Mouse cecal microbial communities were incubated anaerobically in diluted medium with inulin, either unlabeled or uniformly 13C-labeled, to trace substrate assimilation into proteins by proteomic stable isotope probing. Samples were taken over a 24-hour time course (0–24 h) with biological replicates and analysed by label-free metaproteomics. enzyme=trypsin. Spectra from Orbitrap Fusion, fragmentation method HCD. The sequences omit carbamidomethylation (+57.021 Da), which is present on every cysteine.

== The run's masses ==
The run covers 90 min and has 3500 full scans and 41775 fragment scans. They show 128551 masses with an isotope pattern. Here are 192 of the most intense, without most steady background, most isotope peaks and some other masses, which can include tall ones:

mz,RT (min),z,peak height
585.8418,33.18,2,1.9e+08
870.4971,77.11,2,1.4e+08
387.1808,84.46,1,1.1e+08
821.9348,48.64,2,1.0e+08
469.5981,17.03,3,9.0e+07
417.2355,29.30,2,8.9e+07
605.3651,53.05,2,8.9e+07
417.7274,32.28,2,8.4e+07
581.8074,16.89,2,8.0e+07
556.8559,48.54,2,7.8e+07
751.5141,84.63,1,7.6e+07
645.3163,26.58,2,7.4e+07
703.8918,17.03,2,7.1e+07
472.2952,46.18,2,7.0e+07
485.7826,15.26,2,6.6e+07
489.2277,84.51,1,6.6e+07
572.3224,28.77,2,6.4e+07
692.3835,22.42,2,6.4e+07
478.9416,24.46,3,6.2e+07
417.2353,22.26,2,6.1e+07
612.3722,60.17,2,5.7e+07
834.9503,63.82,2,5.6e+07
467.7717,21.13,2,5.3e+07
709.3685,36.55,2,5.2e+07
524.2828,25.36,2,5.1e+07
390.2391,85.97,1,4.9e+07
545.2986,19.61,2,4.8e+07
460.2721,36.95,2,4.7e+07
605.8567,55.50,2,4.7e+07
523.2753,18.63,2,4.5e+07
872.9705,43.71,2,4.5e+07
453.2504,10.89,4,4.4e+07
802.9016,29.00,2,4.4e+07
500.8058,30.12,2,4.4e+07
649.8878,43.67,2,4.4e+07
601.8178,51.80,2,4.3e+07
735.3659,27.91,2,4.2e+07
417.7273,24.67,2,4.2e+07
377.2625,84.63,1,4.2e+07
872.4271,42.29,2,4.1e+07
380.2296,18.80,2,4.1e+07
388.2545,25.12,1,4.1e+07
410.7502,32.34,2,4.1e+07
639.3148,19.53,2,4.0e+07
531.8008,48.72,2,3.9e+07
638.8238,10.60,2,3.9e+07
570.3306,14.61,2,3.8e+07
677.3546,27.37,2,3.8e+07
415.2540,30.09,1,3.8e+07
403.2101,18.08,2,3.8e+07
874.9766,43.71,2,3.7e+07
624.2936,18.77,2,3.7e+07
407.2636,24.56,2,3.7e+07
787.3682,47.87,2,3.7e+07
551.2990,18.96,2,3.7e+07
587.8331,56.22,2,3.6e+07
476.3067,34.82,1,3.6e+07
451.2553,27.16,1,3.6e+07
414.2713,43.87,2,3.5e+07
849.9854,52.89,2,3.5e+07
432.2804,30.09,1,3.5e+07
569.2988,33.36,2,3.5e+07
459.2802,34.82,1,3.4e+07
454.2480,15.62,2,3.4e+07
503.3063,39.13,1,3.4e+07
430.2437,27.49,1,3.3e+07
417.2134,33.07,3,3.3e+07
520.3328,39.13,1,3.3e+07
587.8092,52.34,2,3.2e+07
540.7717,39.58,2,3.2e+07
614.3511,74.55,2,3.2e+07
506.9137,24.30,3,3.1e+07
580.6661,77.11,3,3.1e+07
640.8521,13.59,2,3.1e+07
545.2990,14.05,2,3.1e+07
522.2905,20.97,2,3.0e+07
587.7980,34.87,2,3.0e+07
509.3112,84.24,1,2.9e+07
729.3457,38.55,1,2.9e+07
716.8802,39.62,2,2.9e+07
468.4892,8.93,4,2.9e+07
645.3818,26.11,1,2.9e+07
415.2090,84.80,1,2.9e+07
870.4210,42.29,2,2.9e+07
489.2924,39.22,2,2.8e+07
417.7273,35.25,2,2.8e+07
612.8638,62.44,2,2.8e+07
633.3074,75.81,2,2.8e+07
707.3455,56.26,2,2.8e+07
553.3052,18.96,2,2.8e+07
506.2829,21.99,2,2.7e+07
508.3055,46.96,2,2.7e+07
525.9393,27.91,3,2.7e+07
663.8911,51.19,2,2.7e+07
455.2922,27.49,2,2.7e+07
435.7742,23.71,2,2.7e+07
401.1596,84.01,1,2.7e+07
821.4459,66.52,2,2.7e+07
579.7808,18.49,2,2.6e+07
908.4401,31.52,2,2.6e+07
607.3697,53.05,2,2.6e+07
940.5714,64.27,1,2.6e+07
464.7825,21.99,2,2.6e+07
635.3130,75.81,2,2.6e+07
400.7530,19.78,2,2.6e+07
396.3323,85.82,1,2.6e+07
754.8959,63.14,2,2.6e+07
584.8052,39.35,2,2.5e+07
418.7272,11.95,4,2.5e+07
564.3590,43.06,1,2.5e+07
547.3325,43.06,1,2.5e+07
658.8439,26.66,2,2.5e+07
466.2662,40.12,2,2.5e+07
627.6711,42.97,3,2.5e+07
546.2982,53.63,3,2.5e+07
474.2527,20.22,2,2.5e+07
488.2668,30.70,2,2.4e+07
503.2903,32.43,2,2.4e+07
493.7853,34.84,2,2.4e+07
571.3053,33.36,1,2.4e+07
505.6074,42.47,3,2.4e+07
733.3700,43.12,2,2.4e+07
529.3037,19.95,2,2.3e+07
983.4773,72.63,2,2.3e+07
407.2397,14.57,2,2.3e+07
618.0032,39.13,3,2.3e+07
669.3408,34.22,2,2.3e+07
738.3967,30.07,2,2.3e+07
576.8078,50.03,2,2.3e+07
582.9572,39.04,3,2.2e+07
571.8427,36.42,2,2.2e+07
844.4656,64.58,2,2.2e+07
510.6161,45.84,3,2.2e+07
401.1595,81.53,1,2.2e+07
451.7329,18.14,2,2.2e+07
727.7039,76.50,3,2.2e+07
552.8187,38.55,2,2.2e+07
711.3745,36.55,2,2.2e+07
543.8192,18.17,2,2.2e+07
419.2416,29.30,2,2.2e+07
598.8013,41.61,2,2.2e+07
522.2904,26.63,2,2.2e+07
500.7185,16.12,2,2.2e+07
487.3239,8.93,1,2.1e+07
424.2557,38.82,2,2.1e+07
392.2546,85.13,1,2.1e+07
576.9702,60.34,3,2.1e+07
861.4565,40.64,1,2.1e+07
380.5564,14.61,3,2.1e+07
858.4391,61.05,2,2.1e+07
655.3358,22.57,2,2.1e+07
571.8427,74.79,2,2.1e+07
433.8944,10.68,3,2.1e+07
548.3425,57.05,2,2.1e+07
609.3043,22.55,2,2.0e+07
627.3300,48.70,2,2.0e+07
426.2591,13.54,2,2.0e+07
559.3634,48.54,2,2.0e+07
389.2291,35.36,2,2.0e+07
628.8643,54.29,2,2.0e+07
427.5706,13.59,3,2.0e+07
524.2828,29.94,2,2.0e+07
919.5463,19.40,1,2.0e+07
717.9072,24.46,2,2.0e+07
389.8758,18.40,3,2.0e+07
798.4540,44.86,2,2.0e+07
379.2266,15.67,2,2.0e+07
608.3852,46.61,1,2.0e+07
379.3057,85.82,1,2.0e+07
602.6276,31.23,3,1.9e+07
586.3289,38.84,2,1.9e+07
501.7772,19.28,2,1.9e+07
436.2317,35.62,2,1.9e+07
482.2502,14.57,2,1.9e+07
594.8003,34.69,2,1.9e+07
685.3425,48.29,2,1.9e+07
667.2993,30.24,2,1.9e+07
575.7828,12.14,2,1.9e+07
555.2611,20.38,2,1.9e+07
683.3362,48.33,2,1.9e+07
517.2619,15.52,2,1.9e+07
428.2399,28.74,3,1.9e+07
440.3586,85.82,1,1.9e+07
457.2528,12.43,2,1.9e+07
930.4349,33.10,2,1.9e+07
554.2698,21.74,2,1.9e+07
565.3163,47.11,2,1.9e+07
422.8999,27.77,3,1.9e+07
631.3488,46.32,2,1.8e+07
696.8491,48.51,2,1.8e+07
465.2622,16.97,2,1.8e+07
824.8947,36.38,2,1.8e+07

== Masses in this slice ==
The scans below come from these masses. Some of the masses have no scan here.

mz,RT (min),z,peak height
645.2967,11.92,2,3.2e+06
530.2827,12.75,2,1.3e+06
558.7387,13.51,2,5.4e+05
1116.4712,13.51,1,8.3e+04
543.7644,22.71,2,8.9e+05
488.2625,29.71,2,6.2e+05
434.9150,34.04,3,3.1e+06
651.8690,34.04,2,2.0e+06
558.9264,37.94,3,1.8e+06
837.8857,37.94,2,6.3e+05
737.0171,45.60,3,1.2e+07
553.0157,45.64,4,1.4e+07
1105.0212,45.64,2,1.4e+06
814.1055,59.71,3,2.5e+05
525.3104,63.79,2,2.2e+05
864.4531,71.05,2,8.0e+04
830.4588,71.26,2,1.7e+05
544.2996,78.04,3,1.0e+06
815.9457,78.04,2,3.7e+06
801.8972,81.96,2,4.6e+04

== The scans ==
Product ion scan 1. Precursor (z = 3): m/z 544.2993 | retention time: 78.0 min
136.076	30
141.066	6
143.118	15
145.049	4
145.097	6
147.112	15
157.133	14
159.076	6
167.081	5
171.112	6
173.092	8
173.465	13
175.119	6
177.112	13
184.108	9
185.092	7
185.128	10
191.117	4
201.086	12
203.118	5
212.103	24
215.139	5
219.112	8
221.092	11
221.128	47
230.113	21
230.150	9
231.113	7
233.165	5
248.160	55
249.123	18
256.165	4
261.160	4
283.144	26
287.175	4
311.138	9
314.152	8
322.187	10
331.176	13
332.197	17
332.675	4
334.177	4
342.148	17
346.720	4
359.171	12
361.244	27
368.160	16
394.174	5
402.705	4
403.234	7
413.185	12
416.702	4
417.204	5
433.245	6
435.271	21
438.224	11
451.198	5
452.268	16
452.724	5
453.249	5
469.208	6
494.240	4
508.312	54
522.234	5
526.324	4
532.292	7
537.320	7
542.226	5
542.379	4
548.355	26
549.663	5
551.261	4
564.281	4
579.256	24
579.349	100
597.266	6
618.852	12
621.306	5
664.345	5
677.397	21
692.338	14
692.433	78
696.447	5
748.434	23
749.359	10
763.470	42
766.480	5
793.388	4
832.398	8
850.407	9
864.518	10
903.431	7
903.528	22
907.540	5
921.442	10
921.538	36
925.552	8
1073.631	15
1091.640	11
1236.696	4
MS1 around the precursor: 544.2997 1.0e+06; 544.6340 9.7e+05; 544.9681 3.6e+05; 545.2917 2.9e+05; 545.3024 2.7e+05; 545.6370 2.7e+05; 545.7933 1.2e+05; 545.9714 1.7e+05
Matched peaks:
147.112	y1+
248.160	y2+
361.244	y3+
508.312	y4+
579.349	y5+
692.433	y6+
346.720	y6++
763.470	y7+
864.518	y8+
921.538	y9+
1091.640	y11+
230.113	b3+
597.266	b6+
230.150	y2-H2O+
903.528	y9-H2O+
452.268	y9-H2O++
1073.631	y11-H2O+
537.320	y11-H2O++
1236.696	y12-H2O+
618.852	y12-H2O++
212.103	b3-H2O+
359.171	b4-H2O+
522.234	b5-H2O+
579.256	b6-H2O+
692.338	b7-H2O+
749.359	b8-H2O+
850.407	b9-H2O+
921.442	b10-H2O+
141.066	internal GT-H2O
143.118	internal GI-CO
145.097	internal AT-CO
157.133	internal AL-CO
159.076	internal GT
171.112	internal GI
173.092	internal AT
185.128	internal AL
191.117	internal AF-CO
215.139	internal IT
219.112	internal AF
221.092	internal YG
221.128	internal TF-CO
231.113	internal TF-H2O
233.165	internal FI-CO
249.123	internal TF
256.165	internal ALA
261.160	internal FI
283.144	internal FY-CO
311.138	internal FY
332.197	internal LAF
334.177	internal YGI
368.160	internal FYG
403.234	internal ALAF
433.245	internal AFIT
469.208	internal TFYG
136.076	imm(Y)
Rank 1: GATFYGIGTALAFITK (prob. 0.99)

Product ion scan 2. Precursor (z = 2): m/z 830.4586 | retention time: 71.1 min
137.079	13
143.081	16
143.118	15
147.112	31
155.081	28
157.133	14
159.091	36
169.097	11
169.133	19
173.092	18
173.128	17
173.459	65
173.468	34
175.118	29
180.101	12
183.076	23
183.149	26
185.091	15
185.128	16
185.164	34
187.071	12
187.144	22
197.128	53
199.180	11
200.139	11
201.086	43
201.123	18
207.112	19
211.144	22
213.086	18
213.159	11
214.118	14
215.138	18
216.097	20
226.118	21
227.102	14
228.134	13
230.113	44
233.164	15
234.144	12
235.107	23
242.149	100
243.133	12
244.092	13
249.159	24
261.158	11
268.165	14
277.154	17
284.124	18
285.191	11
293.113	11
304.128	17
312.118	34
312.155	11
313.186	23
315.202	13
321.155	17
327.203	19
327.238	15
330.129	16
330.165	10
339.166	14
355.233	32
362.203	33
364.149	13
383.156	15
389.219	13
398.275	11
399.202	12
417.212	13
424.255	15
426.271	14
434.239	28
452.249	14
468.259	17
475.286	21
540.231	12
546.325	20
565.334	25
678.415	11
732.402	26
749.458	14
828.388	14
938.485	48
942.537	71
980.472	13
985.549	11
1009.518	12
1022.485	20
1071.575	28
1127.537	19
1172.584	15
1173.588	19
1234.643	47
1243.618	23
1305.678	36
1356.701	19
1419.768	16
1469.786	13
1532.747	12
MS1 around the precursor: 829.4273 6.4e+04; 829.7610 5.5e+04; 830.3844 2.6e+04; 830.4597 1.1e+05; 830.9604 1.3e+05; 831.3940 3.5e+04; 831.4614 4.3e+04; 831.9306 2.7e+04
Matched peaks:
147.112	y1+
362.203	y4+
475.286	y5+
546.325	y6+
732.402	y7+
942.537	y9+
1071.575	y10+
1234.643	y11+
1305.678	y12+
143.081	b2+
242.149	b3+
355.233	b4+
426.271	b5+
327.238	a4+
398.275	a5+
216.097	internal GTG
364.149	internal AYE
468.259	internal PIWA
159.091	imm(W)
Rank 1: AAVIAYEPIWAIGTGK (prob. 0.99)

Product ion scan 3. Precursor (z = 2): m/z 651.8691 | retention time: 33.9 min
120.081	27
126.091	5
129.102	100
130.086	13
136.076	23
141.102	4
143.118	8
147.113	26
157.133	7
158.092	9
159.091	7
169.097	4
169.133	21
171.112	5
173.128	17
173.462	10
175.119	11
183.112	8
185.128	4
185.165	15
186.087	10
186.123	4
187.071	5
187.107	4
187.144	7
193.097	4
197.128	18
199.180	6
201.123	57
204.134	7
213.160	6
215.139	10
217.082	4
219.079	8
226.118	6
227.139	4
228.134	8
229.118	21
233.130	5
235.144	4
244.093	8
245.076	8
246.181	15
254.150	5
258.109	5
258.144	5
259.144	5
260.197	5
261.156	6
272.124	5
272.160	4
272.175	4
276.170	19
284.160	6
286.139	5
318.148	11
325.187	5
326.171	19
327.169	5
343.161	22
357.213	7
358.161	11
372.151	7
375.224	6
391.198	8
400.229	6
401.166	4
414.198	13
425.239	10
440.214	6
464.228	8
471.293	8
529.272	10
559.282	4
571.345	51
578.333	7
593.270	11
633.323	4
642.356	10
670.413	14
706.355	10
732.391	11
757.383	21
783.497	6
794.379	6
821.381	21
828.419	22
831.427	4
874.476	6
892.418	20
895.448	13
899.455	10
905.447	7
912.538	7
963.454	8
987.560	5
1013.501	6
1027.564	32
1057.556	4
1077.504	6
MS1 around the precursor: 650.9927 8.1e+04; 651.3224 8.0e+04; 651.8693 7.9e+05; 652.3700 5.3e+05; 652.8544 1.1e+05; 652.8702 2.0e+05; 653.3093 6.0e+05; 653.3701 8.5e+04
Matched peaks:
147.113	y1+
246.181	y2+
375.224	y3+
571.345	y5+
670.413	y6+
783.497	y7+
912.538	y8+
1027.564	y9+
578.333	y10++
276.170	b2+
391.198	b3+
633.323	b5+
732.391	b6+
1057.556	b9+
129.102	y1-H2O+
130.086	y1-NH3+
357.213	y3-H2O+
259.144	b2-NH3+
326.171	internal PVE
358.161	internal DEI
425.239	internal VPVE
120.081	imm(F)
Rank 1: FKDEIVPVEVK (prob. 0.99)

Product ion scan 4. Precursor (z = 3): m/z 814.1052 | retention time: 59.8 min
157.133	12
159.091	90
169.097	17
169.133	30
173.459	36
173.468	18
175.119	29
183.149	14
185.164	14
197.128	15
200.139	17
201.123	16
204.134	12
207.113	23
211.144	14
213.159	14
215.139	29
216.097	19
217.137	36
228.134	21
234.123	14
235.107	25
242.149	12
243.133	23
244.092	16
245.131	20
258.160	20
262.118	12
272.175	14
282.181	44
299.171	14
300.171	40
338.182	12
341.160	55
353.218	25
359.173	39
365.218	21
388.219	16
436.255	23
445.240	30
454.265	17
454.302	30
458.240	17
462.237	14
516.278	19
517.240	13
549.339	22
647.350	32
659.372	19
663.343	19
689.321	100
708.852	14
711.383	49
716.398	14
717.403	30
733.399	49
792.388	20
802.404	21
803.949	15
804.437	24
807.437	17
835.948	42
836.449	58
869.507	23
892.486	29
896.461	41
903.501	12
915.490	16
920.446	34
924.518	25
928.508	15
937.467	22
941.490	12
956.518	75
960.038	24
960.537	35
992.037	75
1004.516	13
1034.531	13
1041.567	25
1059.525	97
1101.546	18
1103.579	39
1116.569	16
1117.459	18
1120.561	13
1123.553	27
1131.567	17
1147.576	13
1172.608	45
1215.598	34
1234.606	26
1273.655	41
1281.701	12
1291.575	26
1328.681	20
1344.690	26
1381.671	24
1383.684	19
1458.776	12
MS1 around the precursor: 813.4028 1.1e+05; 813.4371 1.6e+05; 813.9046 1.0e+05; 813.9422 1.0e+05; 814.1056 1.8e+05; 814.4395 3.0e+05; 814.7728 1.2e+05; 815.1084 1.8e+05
Matched peaks:
659.372	y7+
807.437	y16++
835.948	y17++
892.486	y18++
956.518	y20++
992.037	y21++
1041.567	y22++
359.173	b3+
458.240	b4+
388.219	y4-H2O+
803.949	y17-CH4SO++
924.518	y20-CH4SO++
960.038	y21-CH4SO++
341.160	b3-H2O+
159.091	imm(W)
836.449	y17++ 13C
960.537	y21-CH4SO++ 13C
Rank 1: ATWVAGALGGVRPEVM(+15.99)GIGPVASTK (prob. 0.90)

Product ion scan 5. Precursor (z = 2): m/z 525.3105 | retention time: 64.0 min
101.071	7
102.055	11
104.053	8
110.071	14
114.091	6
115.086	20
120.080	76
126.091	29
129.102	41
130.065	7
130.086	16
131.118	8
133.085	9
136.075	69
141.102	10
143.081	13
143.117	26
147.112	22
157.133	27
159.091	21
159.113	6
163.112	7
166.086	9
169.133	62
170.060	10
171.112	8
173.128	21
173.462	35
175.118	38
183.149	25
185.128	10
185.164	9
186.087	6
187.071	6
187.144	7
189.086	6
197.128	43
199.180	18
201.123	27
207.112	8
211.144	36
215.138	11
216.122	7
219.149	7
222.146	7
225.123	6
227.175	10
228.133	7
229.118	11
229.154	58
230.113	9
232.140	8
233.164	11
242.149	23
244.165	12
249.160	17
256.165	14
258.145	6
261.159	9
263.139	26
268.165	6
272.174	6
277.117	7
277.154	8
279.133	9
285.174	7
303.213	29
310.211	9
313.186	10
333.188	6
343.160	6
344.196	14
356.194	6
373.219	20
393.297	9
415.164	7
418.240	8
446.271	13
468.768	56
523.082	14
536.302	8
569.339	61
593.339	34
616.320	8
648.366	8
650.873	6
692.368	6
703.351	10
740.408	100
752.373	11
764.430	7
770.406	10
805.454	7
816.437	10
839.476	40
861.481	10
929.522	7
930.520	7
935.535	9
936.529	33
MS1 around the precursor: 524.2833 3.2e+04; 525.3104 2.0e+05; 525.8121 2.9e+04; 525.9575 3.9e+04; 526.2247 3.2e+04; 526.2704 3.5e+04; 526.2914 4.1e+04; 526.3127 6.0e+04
Matched peaks:
175.118	y1+
232.140	y2+
333.188	y3+
446.271	y4+
593.339	y5+
740.408	y6+
839.476	y7+
936.529	y8+
468.768	y8++
211.144	b2+
310.211	b3+
183.149	a2+
344.196	internal PVF
120.080	imm(F)
Rank 1: IPVFFLTGR (prob. 0.99)

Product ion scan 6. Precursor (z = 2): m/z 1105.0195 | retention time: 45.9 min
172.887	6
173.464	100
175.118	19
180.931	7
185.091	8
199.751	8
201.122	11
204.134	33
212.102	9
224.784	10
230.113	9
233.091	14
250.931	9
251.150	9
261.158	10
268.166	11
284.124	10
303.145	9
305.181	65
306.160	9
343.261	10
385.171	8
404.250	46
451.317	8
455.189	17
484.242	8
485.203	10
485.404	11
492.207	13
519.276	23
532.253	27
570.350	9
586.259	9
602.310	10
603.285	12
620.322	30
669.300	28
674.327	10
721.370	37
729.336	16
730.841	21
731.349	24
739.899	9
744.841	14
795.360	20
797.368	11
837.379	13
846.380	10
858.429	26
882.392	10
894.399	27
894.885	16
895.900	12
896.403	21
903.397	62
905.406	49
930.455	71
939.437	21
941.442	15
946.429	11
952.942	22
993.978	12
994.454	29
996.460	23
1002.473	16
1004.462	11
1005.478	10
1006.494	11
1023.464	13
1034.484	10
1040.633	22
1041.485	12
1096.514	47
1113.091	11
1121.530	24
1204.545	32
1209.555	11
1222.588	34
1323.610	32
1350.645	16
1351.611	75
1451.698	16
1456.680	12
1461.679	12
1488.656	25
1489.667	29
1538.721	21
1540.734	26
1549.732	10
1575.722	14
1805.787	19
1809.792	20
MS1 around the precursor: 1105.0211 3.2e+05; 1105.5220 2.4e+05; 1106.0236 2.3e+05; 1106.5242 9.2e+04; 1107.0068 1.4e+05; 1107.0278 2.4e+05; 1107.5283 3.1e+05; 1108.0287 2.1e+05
Matched peaks:
204.134	y2+
305.181	y3+
404.250	y4+
519.276	y5+
620.322	y6+
721.370	y7+
858.429	y8+
1540.734	y13+
930.455	y15++
669.300	b5+
894.399	b7+
1041.485	b8+
1204.545	b9+
1351.611	b10+
1488.656	b11+
744.841	b11++
795.360	b12++
1805.787	b14+
903.397	b14++
602.310	y6-H2O+
1023.464	b8-H2O+
837.379	b13-NH3++
894.885	b14-NH3++
994.454	b16-H2O++
1323.610	a10+
1096.514	prec-NH3++
201.122	internal VT
455.189	internal HTTD
532.253	internal DYRP
1489.667	b11+ 13C
Rank 1: FSDYRPQFYFHTTDVTGK (prob. 0.99)

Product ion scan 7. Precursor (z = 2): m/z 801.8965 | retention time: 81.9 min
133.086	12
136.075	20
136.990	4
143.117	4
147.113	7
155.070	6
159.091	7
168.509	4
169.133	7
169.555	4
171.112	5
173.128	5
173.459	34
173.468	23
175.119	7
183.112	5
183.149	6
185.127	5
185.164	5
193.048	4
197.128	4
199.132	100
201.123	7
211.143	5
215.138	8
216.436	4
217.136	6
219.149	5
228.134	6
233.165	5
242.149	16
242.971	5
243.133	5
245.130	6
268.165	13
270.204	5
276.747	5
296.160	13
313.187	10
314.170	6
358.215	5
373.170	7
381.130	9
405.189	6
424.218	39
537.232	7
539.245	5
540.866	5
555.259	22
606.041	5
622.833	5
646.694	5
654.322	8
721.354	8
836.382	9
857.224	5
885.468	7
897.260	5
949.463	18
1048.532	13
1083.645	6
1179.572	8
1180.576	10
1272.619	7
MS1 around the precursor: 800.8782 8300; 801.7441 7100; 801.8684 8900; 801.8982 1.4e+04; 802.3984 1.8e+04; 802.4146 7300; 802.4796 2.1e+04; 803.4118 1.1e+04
Matched peaks:
147.113	y1+
537.232	y4+
721.354	y6+
836.382	y7+
949.463	y8+
1048.532	y9+
1179.572	y10+
296.160	b3+
424.218	b4+
555.259	b5+
654.322	b6+
373.170	y3-NH3+
885.468	y8-CH4SO+
268.165	a3+
313.187	internal AIQ
1180.576	y10+ 13C
Rank 1: (-17.03)-QAIQMVIDALM(+15.99)NEK (prob. 0.99)

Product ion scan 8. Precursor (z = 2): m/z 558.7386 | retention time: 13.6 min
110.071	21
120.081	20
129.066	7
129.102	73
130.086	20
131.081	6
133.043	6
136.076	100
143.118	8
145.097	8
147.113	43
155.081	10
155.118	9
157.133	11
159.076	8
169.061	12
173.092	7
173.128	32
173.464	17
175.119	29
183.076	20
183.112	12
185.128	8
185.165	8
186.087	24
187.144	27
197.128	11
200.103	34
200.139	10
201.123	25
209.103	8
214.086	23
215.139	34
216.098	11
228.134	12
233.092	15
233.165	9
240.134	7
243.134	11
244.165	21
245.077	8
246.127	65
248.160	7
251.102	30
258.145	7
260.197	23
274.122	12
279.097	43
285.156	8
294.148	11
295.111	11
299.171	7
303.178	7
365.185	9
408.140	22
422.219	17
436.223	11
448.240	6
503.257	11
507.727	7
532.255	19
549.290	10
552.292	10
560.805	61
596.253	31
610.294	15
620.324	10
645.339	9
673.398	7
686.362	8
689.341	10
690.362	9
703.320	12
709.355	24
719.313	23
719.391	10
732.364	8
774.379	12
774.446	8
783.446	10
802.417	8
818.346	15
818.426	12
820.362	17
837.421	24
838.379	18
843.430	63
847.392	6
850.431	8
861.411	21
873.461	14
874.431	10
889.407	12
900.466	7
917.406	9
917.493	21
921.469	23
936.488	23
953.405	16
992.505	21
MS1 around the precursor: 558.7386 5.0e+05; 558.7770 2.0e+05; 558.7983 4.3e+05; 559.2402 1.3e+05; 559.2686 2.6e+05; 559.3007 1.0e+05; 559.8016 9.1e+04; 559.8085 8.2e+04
Matched peaks:
147.113	y1+
294.148	y2+
365.185	y3+
436.223	y4+
596.253	y5+
838.379	y7+
953.405	y8+
279.097	b2+
408.140	b3+
129.102	y1-H2O+
130.086	y1-NH3+
532.255	y5-CH4SO+
645.339	y6-CH4SO+
774.379	y7-CH4SO+
820.362	y7-H2O+
889.407	y8-CH4SO+
251.102	a2+
133.043	imm(C(cam))
136.076	imm(Y)
Rank 1: YDEICAAM(+15.99)K (prob. 0.99)

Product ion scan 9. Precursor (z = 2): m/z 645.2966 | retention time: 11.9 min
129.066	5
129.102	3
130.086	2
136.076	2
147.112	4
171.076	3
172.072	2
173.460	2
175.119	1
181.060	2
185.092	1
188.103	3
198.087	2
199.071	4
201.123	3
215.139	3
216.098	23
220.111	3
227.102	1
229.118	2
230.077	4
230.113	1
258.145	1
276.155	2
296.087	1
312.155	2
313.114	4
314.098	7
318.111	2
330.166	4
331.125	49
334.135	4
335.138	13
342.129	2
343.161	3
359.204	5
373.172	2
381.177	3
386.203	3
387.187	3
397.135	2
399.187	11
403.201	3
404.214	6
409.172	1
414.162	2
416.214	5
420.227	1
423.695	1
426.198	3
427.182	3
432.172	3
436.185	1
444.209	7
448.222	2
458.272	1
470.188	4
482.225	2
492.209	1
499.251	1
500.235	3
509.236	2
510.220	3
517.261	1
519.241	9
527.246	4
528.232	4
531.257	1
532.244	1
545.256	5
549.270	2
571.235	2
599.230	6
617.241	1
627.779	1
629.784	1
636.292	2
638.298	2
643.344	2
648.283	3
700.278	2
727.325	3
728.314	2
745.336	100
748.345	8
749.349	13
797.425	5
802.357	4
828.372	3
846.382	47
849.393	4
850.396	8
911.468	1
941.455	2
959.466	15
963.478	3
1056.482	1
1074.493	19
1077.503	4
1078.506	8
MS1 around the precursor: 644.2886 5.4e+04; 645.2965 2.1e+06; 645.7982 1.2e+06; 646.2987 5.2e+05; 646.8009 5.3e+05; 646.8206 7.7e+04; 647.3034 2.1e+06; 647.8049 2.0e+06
Matched peaks:
147.112	y1+
276.155	y2+
404.214	y3+
519.241	y4+
648.283	y5+
745.336	y6+
373.172	y6++
846.382	y7+
423.695	y7++
959.466	y8+
1074.493	y9+
216.098	b2+
331.125	b3+
444.209	b4+
545.256	b5+
129.102	y1-H2O+
130.086	y1-NH3+
258.145	y2-H2O+
386.203	y3-H2O+
387.187	y3-NH3+
727.325	y6-H2O+
728.314	y6-NH3+
828.372	y7-H2O+
941.455	y8-H2O+
1056.482	y9-H2O+
198.087	b2-H2O+
199.071	b2-NH3+
313.114	b3-H2O+
314.098	b3-NH3+
426.198	b4-H2O+
427.182	b4-NH3+
527.246	b5-H2O+
528.232	b5-NH3+
188.103	a2+
416.214	a4+
517.261	a5+
636.292	prec-H2O++
201.123	internal DL-CO
215.139	internal LT
227.102	internal PE
229.118	internal DL
230.077	internal ND
312.155	internal DLT-H2O
330.166	internal DLT
342.129	internal PED
343.161	internal NDL
470.188	internal PEDQ
599.230	internal PEDQE
Rank 1: TNDLTPEDQEK (prob. 0.99)

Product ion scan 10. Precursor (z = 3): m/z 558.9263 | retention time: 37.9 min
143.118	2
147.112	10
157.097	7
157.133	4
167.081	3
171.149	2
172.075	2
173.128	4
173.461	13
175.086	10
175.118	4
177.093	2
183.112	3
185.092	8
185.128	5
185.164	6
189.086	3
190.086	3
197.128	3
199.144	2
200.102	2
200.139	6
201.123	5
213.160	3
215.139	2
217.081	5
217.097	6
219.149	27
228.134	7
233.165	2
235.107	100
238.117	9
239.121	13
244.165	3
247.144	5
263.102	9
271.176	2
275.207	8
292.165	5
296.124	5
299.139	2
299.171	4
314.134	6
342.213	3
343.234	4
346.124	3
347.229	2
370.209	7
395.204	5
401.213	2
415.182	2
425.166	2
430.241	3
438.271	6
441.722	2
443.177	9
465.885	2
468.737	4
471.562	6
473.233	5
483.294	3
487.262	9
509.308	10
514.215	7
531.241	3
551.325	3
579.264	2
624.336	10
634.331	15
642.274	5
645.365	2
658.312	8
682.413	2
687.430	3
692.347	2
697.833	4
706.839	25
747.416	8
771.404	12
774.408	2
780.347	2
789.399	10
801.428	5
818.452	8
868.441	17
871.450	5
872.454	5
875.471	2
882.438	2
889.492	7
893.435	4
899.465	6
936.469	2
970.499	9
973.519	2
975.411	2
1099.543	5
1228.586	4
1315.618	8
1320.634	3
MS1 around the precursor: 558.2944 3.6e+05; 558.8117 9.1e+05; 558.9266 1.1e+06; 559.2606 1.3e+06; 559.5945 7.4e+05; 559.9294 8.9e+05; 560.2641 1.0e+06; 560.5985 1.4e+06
Matched peaks:
147.112	y1+
275.207	y2+
438.271	y3+
509.308	y4+
624.336	y5+
771.404	y6+
899.465	y7+
970.499	y8+
1099.543	y9+
1228.586	y10+
1315.618	y11+
658.312	y11++
706.839	y12++
471.562	y12+++
263.102	b2+
882.438	y7-NH3+
441.722	y7-NH3++
697.833	y12-H2O++
235.107	a2+
296.124	internal PSE-H2O
314.134	internal PSE
346.124	internal SEE
443.177	internal PSEE
514.215	internal PSEEA
642.274	internal PSEEAQ
Rank 1: DFPSEEAQFDAYKK (prob. 0.99)

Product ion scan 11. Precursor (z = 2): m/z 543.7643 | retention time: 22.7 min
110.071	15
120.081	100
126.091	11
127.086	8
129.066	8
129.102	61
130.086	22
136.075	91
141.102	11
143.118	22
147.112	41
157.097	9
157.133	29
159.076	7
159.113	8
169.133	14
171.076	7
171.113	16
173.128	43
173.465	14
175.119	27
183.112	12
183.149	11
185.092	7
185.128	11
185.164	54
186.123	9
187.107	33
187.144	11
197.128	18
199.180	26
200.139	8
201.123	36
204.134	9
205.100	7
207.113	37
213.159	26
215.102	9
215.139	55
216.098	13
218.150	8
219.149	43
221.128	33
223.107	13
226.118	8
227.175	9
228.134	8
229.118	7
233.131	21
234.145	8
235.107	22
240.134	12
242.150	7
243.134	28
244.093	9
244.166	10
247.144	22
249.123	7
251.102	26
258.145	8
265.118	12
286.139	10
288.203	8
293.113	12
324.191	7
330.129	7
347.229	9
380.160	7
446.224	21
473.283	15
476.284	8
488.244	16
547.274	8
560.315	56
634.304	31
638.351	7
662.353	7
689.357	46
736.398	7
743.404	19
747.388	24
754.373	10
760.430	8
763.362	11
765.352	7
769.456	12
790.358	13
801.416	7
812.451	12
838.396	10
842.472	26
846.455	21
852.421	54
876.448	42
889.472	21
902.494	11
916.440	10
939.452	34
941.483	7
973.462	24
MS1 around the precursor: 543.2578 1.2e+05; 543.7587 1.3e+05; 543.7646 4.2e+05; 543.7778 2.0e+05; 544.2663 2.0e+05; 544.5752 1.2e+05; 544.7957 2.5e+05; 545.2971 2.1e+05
Matched peaks:
175.119	y1+
288.203	y2+
473.283	y4+
560.315	y5+
689.357	y6+
852.421	y7+
939.452	y8+
235.107	b2+
380.160	b3-H2O+
207.113	a2+
120.081	imm(F)
136.075	imm(Y)
Rank 1: FSYESGQIR (prob. 0.99)

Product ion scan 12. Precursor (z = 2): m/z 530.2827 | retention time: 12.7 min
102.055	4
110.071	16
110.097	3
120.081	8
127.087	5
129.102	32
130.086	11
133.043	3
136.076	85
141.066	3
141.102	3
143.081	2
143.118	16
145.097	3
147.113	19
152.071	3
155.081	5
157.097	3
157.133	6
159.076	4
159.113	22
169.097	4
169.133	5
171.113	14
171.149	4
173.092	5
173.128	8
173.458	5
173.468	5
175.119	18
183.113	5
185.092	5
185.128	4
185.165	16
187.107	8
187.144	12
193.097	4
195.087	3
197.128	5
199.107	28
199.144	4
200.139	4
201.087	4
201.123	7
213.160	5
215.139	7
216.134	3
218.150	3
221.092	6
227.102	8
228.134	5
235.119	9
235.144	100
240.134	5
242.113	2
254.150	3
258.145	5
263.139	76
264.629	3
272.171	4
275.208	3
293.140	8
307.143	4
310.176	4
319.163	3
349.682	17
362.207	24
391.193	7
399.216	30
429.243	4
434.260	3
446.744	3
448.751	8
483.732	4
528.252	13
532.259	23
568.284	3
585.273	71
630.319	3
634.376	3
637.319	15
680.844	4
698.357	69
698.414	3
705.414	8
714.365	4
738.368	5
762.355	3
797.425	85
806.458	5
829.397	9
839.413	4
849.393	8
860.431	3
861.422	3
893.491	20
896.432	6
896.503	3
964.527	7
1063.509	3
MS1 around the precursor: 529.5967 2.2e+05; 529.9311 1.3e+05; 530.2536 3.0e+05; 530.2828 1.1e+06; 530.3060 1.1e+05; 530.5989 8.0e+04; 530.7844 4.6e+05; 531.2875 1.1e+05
Matched peaks:
175.119	y1+
391.193	y3+
528.252	y4+
264.629	y4++
585.273	y5+
293.140	y5++
698.357	y6+
349.682	y6++
797.425	y7+
399.216	y7++
448.751	y8++
263.139	b2+
362.207	b3+
235.144	a2+
143.118	internal LG-CO
171.113	internal LG
171.149	internal VV-CO
185.165	internal VL-CO
195.087	internal GH
199.144	internal VV
213.160	internal VL
102.055	imm(E)
110.071	imm(H)
136.076	imm(Y)
Rank 1: YVVLGHSER (prob. 0.75); YVVIGHSER (prob. 0.20)

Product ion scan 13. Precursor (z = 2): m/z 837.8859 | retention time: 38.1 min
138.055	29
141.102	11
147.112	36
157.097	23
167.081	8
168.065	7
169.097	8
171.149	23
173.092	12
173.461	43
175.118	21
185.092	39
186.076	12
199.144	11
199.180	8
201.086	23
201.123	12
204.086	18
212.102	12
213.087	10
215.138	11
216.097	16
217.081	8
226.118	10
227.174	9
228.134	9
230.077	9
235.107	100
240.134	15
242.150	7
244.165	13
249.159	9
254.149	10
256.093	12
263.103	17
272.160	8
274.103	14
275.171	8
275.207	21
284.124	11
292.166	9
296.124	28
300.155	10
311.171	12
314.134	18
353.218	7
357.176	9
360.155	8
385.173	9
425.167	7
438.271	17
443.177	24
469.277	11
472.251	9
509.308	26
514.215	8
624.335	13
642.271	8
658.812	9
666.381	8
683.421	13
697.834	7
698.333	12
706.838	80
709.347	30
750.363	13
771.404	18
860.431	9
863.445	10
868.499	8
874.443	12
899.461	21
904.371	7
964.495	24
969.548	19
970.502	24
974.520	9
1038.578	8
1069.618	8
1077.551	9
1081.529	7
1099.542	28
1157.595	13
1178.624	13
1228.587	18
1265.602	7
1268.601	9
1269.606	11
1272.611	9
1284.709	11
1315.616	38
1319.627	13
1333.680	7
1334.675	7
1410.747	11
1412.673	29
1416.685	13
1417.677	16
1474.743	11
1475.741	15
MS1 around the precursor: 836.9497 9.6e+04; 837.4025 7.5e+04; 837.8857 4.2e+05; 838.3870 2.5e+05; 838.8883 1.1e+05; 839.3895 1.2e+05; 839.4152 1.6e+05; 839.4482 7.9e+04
Same neutral mass as scan 10, at another charge and at about the same time. Shared peaks include scan 10's y5+, y6+, y7+, y8+, y9+, y10+, y11+ and y12++.
Matched peaks:
147.112	y1+
275.207	y2+
438.271	y3+
509.308	y4+
624.335	y5+
771.404	y6+
899.461	y7+
970.502	y8+
1099.542	y9+
1228.587	y10+
1315.616	y11+
1412.673	y12+
706.838	y12++
263.103	b2+
360.155	b3+
904.371	b8+
1081.529	y9-H2O+
697.834	y12-H2O++
235.107	a2+
296.124	internal PSE-H2O
314.134	internal PSE
443.177	internal PSEE
514.215	internal PSEEA
642.271	internal PSEEAQ
698.333	y12-H2O++ 13C
Rank 1: DFPSEEAQFDAYKK (prob. 0.99)

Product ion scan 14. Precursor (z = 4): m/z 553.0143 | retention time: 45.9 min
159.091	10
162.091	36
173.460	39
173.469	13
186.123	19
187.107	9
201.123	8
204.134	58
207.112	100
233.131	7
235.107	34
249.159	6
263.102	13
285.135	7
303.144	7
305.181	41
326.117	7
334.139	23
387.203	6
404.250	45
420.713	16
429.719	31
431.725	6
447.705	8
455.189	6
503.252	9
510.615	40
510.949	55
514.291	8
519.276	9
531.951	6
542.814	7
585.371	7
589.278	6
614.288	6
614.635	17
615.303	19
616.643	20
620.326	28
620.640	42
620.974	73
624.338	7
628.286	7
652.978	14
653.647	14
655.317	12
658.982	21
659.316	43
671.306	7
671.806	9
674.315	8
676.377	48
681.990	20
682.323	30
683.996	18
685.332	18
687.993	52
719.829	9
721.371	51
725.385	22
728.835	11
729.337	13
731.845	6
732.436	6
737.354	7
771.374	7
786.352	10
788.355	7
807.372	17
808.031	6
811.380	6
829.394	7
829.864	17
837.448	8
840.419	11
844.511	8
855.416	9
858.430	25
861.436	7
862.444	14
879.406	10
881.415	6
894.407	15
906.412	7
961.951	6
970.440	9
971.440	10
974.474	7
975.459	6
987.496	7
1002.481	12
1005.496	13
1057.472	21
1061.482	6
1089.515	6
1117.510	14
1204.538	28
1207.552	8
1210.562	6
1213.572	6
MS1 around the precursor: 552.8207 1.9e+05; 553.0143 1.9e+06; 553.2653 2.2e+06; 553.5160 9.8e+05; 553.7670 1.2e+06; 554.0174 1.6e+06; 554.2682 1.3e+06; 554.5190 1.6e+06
Same neutral mass as scan 6, in a different charge state and at about the same time. The peaks in common include that scan's b9+, y2+, y3+, y4+, y5+, y6+, y7+ and y8+.
Matched peaks:
204.134	y2+
305.181	y3+
404.250	y4+
519.276	y5+
620.326	y6+
721.371	y7+
858.430	y8+
429.719	y8++
1005.496	y9+
503.252	y9++
620.640	y15+++
658.982	y16+++
687.993	y17+++
235.107	b2+
894.407	b7+
447.705	b7++
1204.538	b9+
186.123	y2-H2O+
187.107	y2-NH3+
840.419	y8-H2O+
420.713	y8-H2O++
987.496	y9-H2O+
786.352	b12-H2O++
207.112	a2+
455.189	internal HTTD
620.974	y15+++ 13C
659.316	y16+++ 13C
Rank 1: FSDYRPQFYFHTTDVTGK (prob. 0.99)

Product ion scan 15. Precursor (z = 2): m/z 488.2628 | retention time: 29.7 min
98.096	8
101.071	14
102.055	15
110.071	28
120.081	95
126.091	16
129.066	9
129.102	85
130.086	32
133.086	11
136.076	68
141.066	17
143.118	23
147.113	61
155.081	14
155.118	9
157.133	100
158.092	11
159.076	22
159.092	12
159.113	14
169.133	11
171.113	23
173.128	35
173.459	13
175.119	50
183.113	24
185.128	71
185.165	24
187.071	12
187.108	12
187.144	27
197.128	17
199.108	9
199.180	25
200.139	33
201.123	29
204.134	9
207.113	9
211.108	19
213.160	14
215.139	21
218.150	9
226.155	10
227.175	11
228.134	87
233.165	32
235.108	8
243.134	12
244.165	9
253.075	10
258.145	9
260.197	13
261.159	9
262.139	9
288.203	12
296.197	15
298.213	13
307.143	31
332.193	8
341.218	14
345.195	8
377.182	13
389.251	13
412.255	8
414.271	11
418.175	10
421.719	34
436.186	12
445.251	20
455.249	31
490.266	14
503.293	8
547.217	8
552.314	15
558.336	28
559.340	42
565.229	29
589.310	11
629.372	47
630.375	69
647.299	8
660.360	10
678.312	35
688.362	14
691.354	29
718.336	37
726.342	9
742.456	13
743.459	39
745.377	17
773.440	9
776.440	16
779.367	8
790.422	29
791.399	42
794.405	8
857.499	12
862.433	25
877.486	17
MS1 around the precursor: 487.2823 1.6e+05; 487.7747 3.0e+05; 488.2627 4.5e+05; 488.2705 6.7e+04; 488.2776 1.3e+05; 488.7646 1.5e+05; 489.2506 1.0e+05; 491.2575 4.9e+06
Matched peaks:
147.113	y1+
307.143	y2+
436.186	y3+
565.229	y4+
678.312	y5+
791.399	y6+
862.433	y7+
185.128	b2+
298.213	b3+
129.102	y1-H2O+
130.086	y1-NH3+
418.175	y3-H2O+
547.217	y4-H2O+
157.133	a2+
102.055	imm(E)
Rank 1: LALLEECK (prob. 0.99)

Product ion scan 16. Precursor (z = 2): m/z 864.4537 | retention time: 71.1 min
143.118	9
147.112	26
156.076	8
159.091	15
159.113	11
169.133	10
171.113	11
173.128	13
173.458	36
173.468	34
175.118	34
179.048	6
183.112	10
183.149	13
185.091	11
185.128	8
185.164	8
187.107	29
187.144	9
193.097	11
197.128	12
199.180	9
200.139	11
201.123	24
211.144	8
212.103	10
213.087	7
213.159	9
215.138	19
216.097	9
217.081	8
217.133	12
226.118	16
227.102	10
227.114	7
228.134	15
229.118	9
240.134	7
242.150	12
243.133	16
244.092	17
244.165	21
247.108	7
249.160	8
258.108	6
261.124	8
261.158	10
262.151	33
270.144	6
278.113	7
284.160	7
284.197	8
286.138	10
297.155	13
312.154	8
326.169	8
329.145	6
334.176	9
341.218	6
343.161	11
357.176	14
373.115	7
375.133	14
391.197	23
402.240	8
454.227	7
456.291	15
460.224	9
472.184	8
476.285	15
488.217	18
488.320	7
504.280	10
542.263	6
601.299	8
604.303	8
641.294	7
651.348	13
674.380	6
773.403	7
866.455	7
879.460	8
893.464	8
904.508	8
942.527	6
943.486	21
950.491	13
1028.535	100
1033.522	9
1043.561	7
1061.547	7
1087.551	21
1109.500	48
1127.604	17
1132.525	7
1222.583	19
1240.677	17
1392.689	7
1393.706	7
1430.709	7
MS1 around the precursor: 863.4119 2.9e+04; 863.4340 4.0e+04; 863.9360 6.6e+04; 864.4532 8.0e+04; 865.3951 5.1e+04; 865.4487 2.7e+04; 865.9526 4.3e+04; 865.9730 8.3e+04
Matched peaks:
175.118	y1+
488.320	y4+
674.380	y6+
1028.535	y9+
1127.604	y10+
1240.677	y11+
375.133	b4+
488.217	b5+
601.299	b6+
1222.583	b12-H2O+
460.224	a5+
Rank 1: DMAGLLVPQEADTLVR (prob. 0.90)

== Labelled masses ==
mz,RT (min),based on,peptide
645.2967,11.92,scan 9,TNDLTPEDQEK
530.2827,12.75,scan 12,YVVLGHSER (I or L uncertain)
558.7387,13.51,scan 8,YDEICAAM(+15.99)K
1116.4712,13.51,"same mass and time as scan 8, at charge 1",YDEICAAM(+15.99)K
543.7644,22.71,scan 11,FSYESGQIR
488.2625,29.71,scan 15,LALLEECK
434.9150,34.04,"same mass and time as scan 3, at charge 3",FKDEIVPVEVK
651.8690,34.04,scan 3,FKDEIVPVEVK
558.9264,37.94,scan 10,DFPSEEAQFDAYKK
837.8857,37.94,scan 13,DFPSEEAQFDAYKK
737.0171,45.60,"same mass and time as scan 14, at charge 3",FSDYRPQFYFHTTDVTGK
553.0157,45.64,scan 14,FSDYRPQFYFHTTDVTGK
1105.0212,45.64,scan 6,FSDYRPQFYFHTTDVTGK
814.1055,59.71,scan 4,ATWVAGALGGVRPEVM(+15.99)GIGPVASTK
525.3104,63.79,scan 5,IPVFFLTGR
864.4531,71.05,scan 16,DMAGLLVPQEADTLVR
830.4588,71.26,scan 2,AAVIAYEPIWAIGTGK
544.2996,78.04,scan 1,GATFYGIGTALAFITK
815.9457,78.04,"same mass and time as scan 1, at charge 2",GATFYGIGTALAFITK
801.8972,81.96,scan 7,(-17.03)-QAIQMVIDALM(+15.99)NEK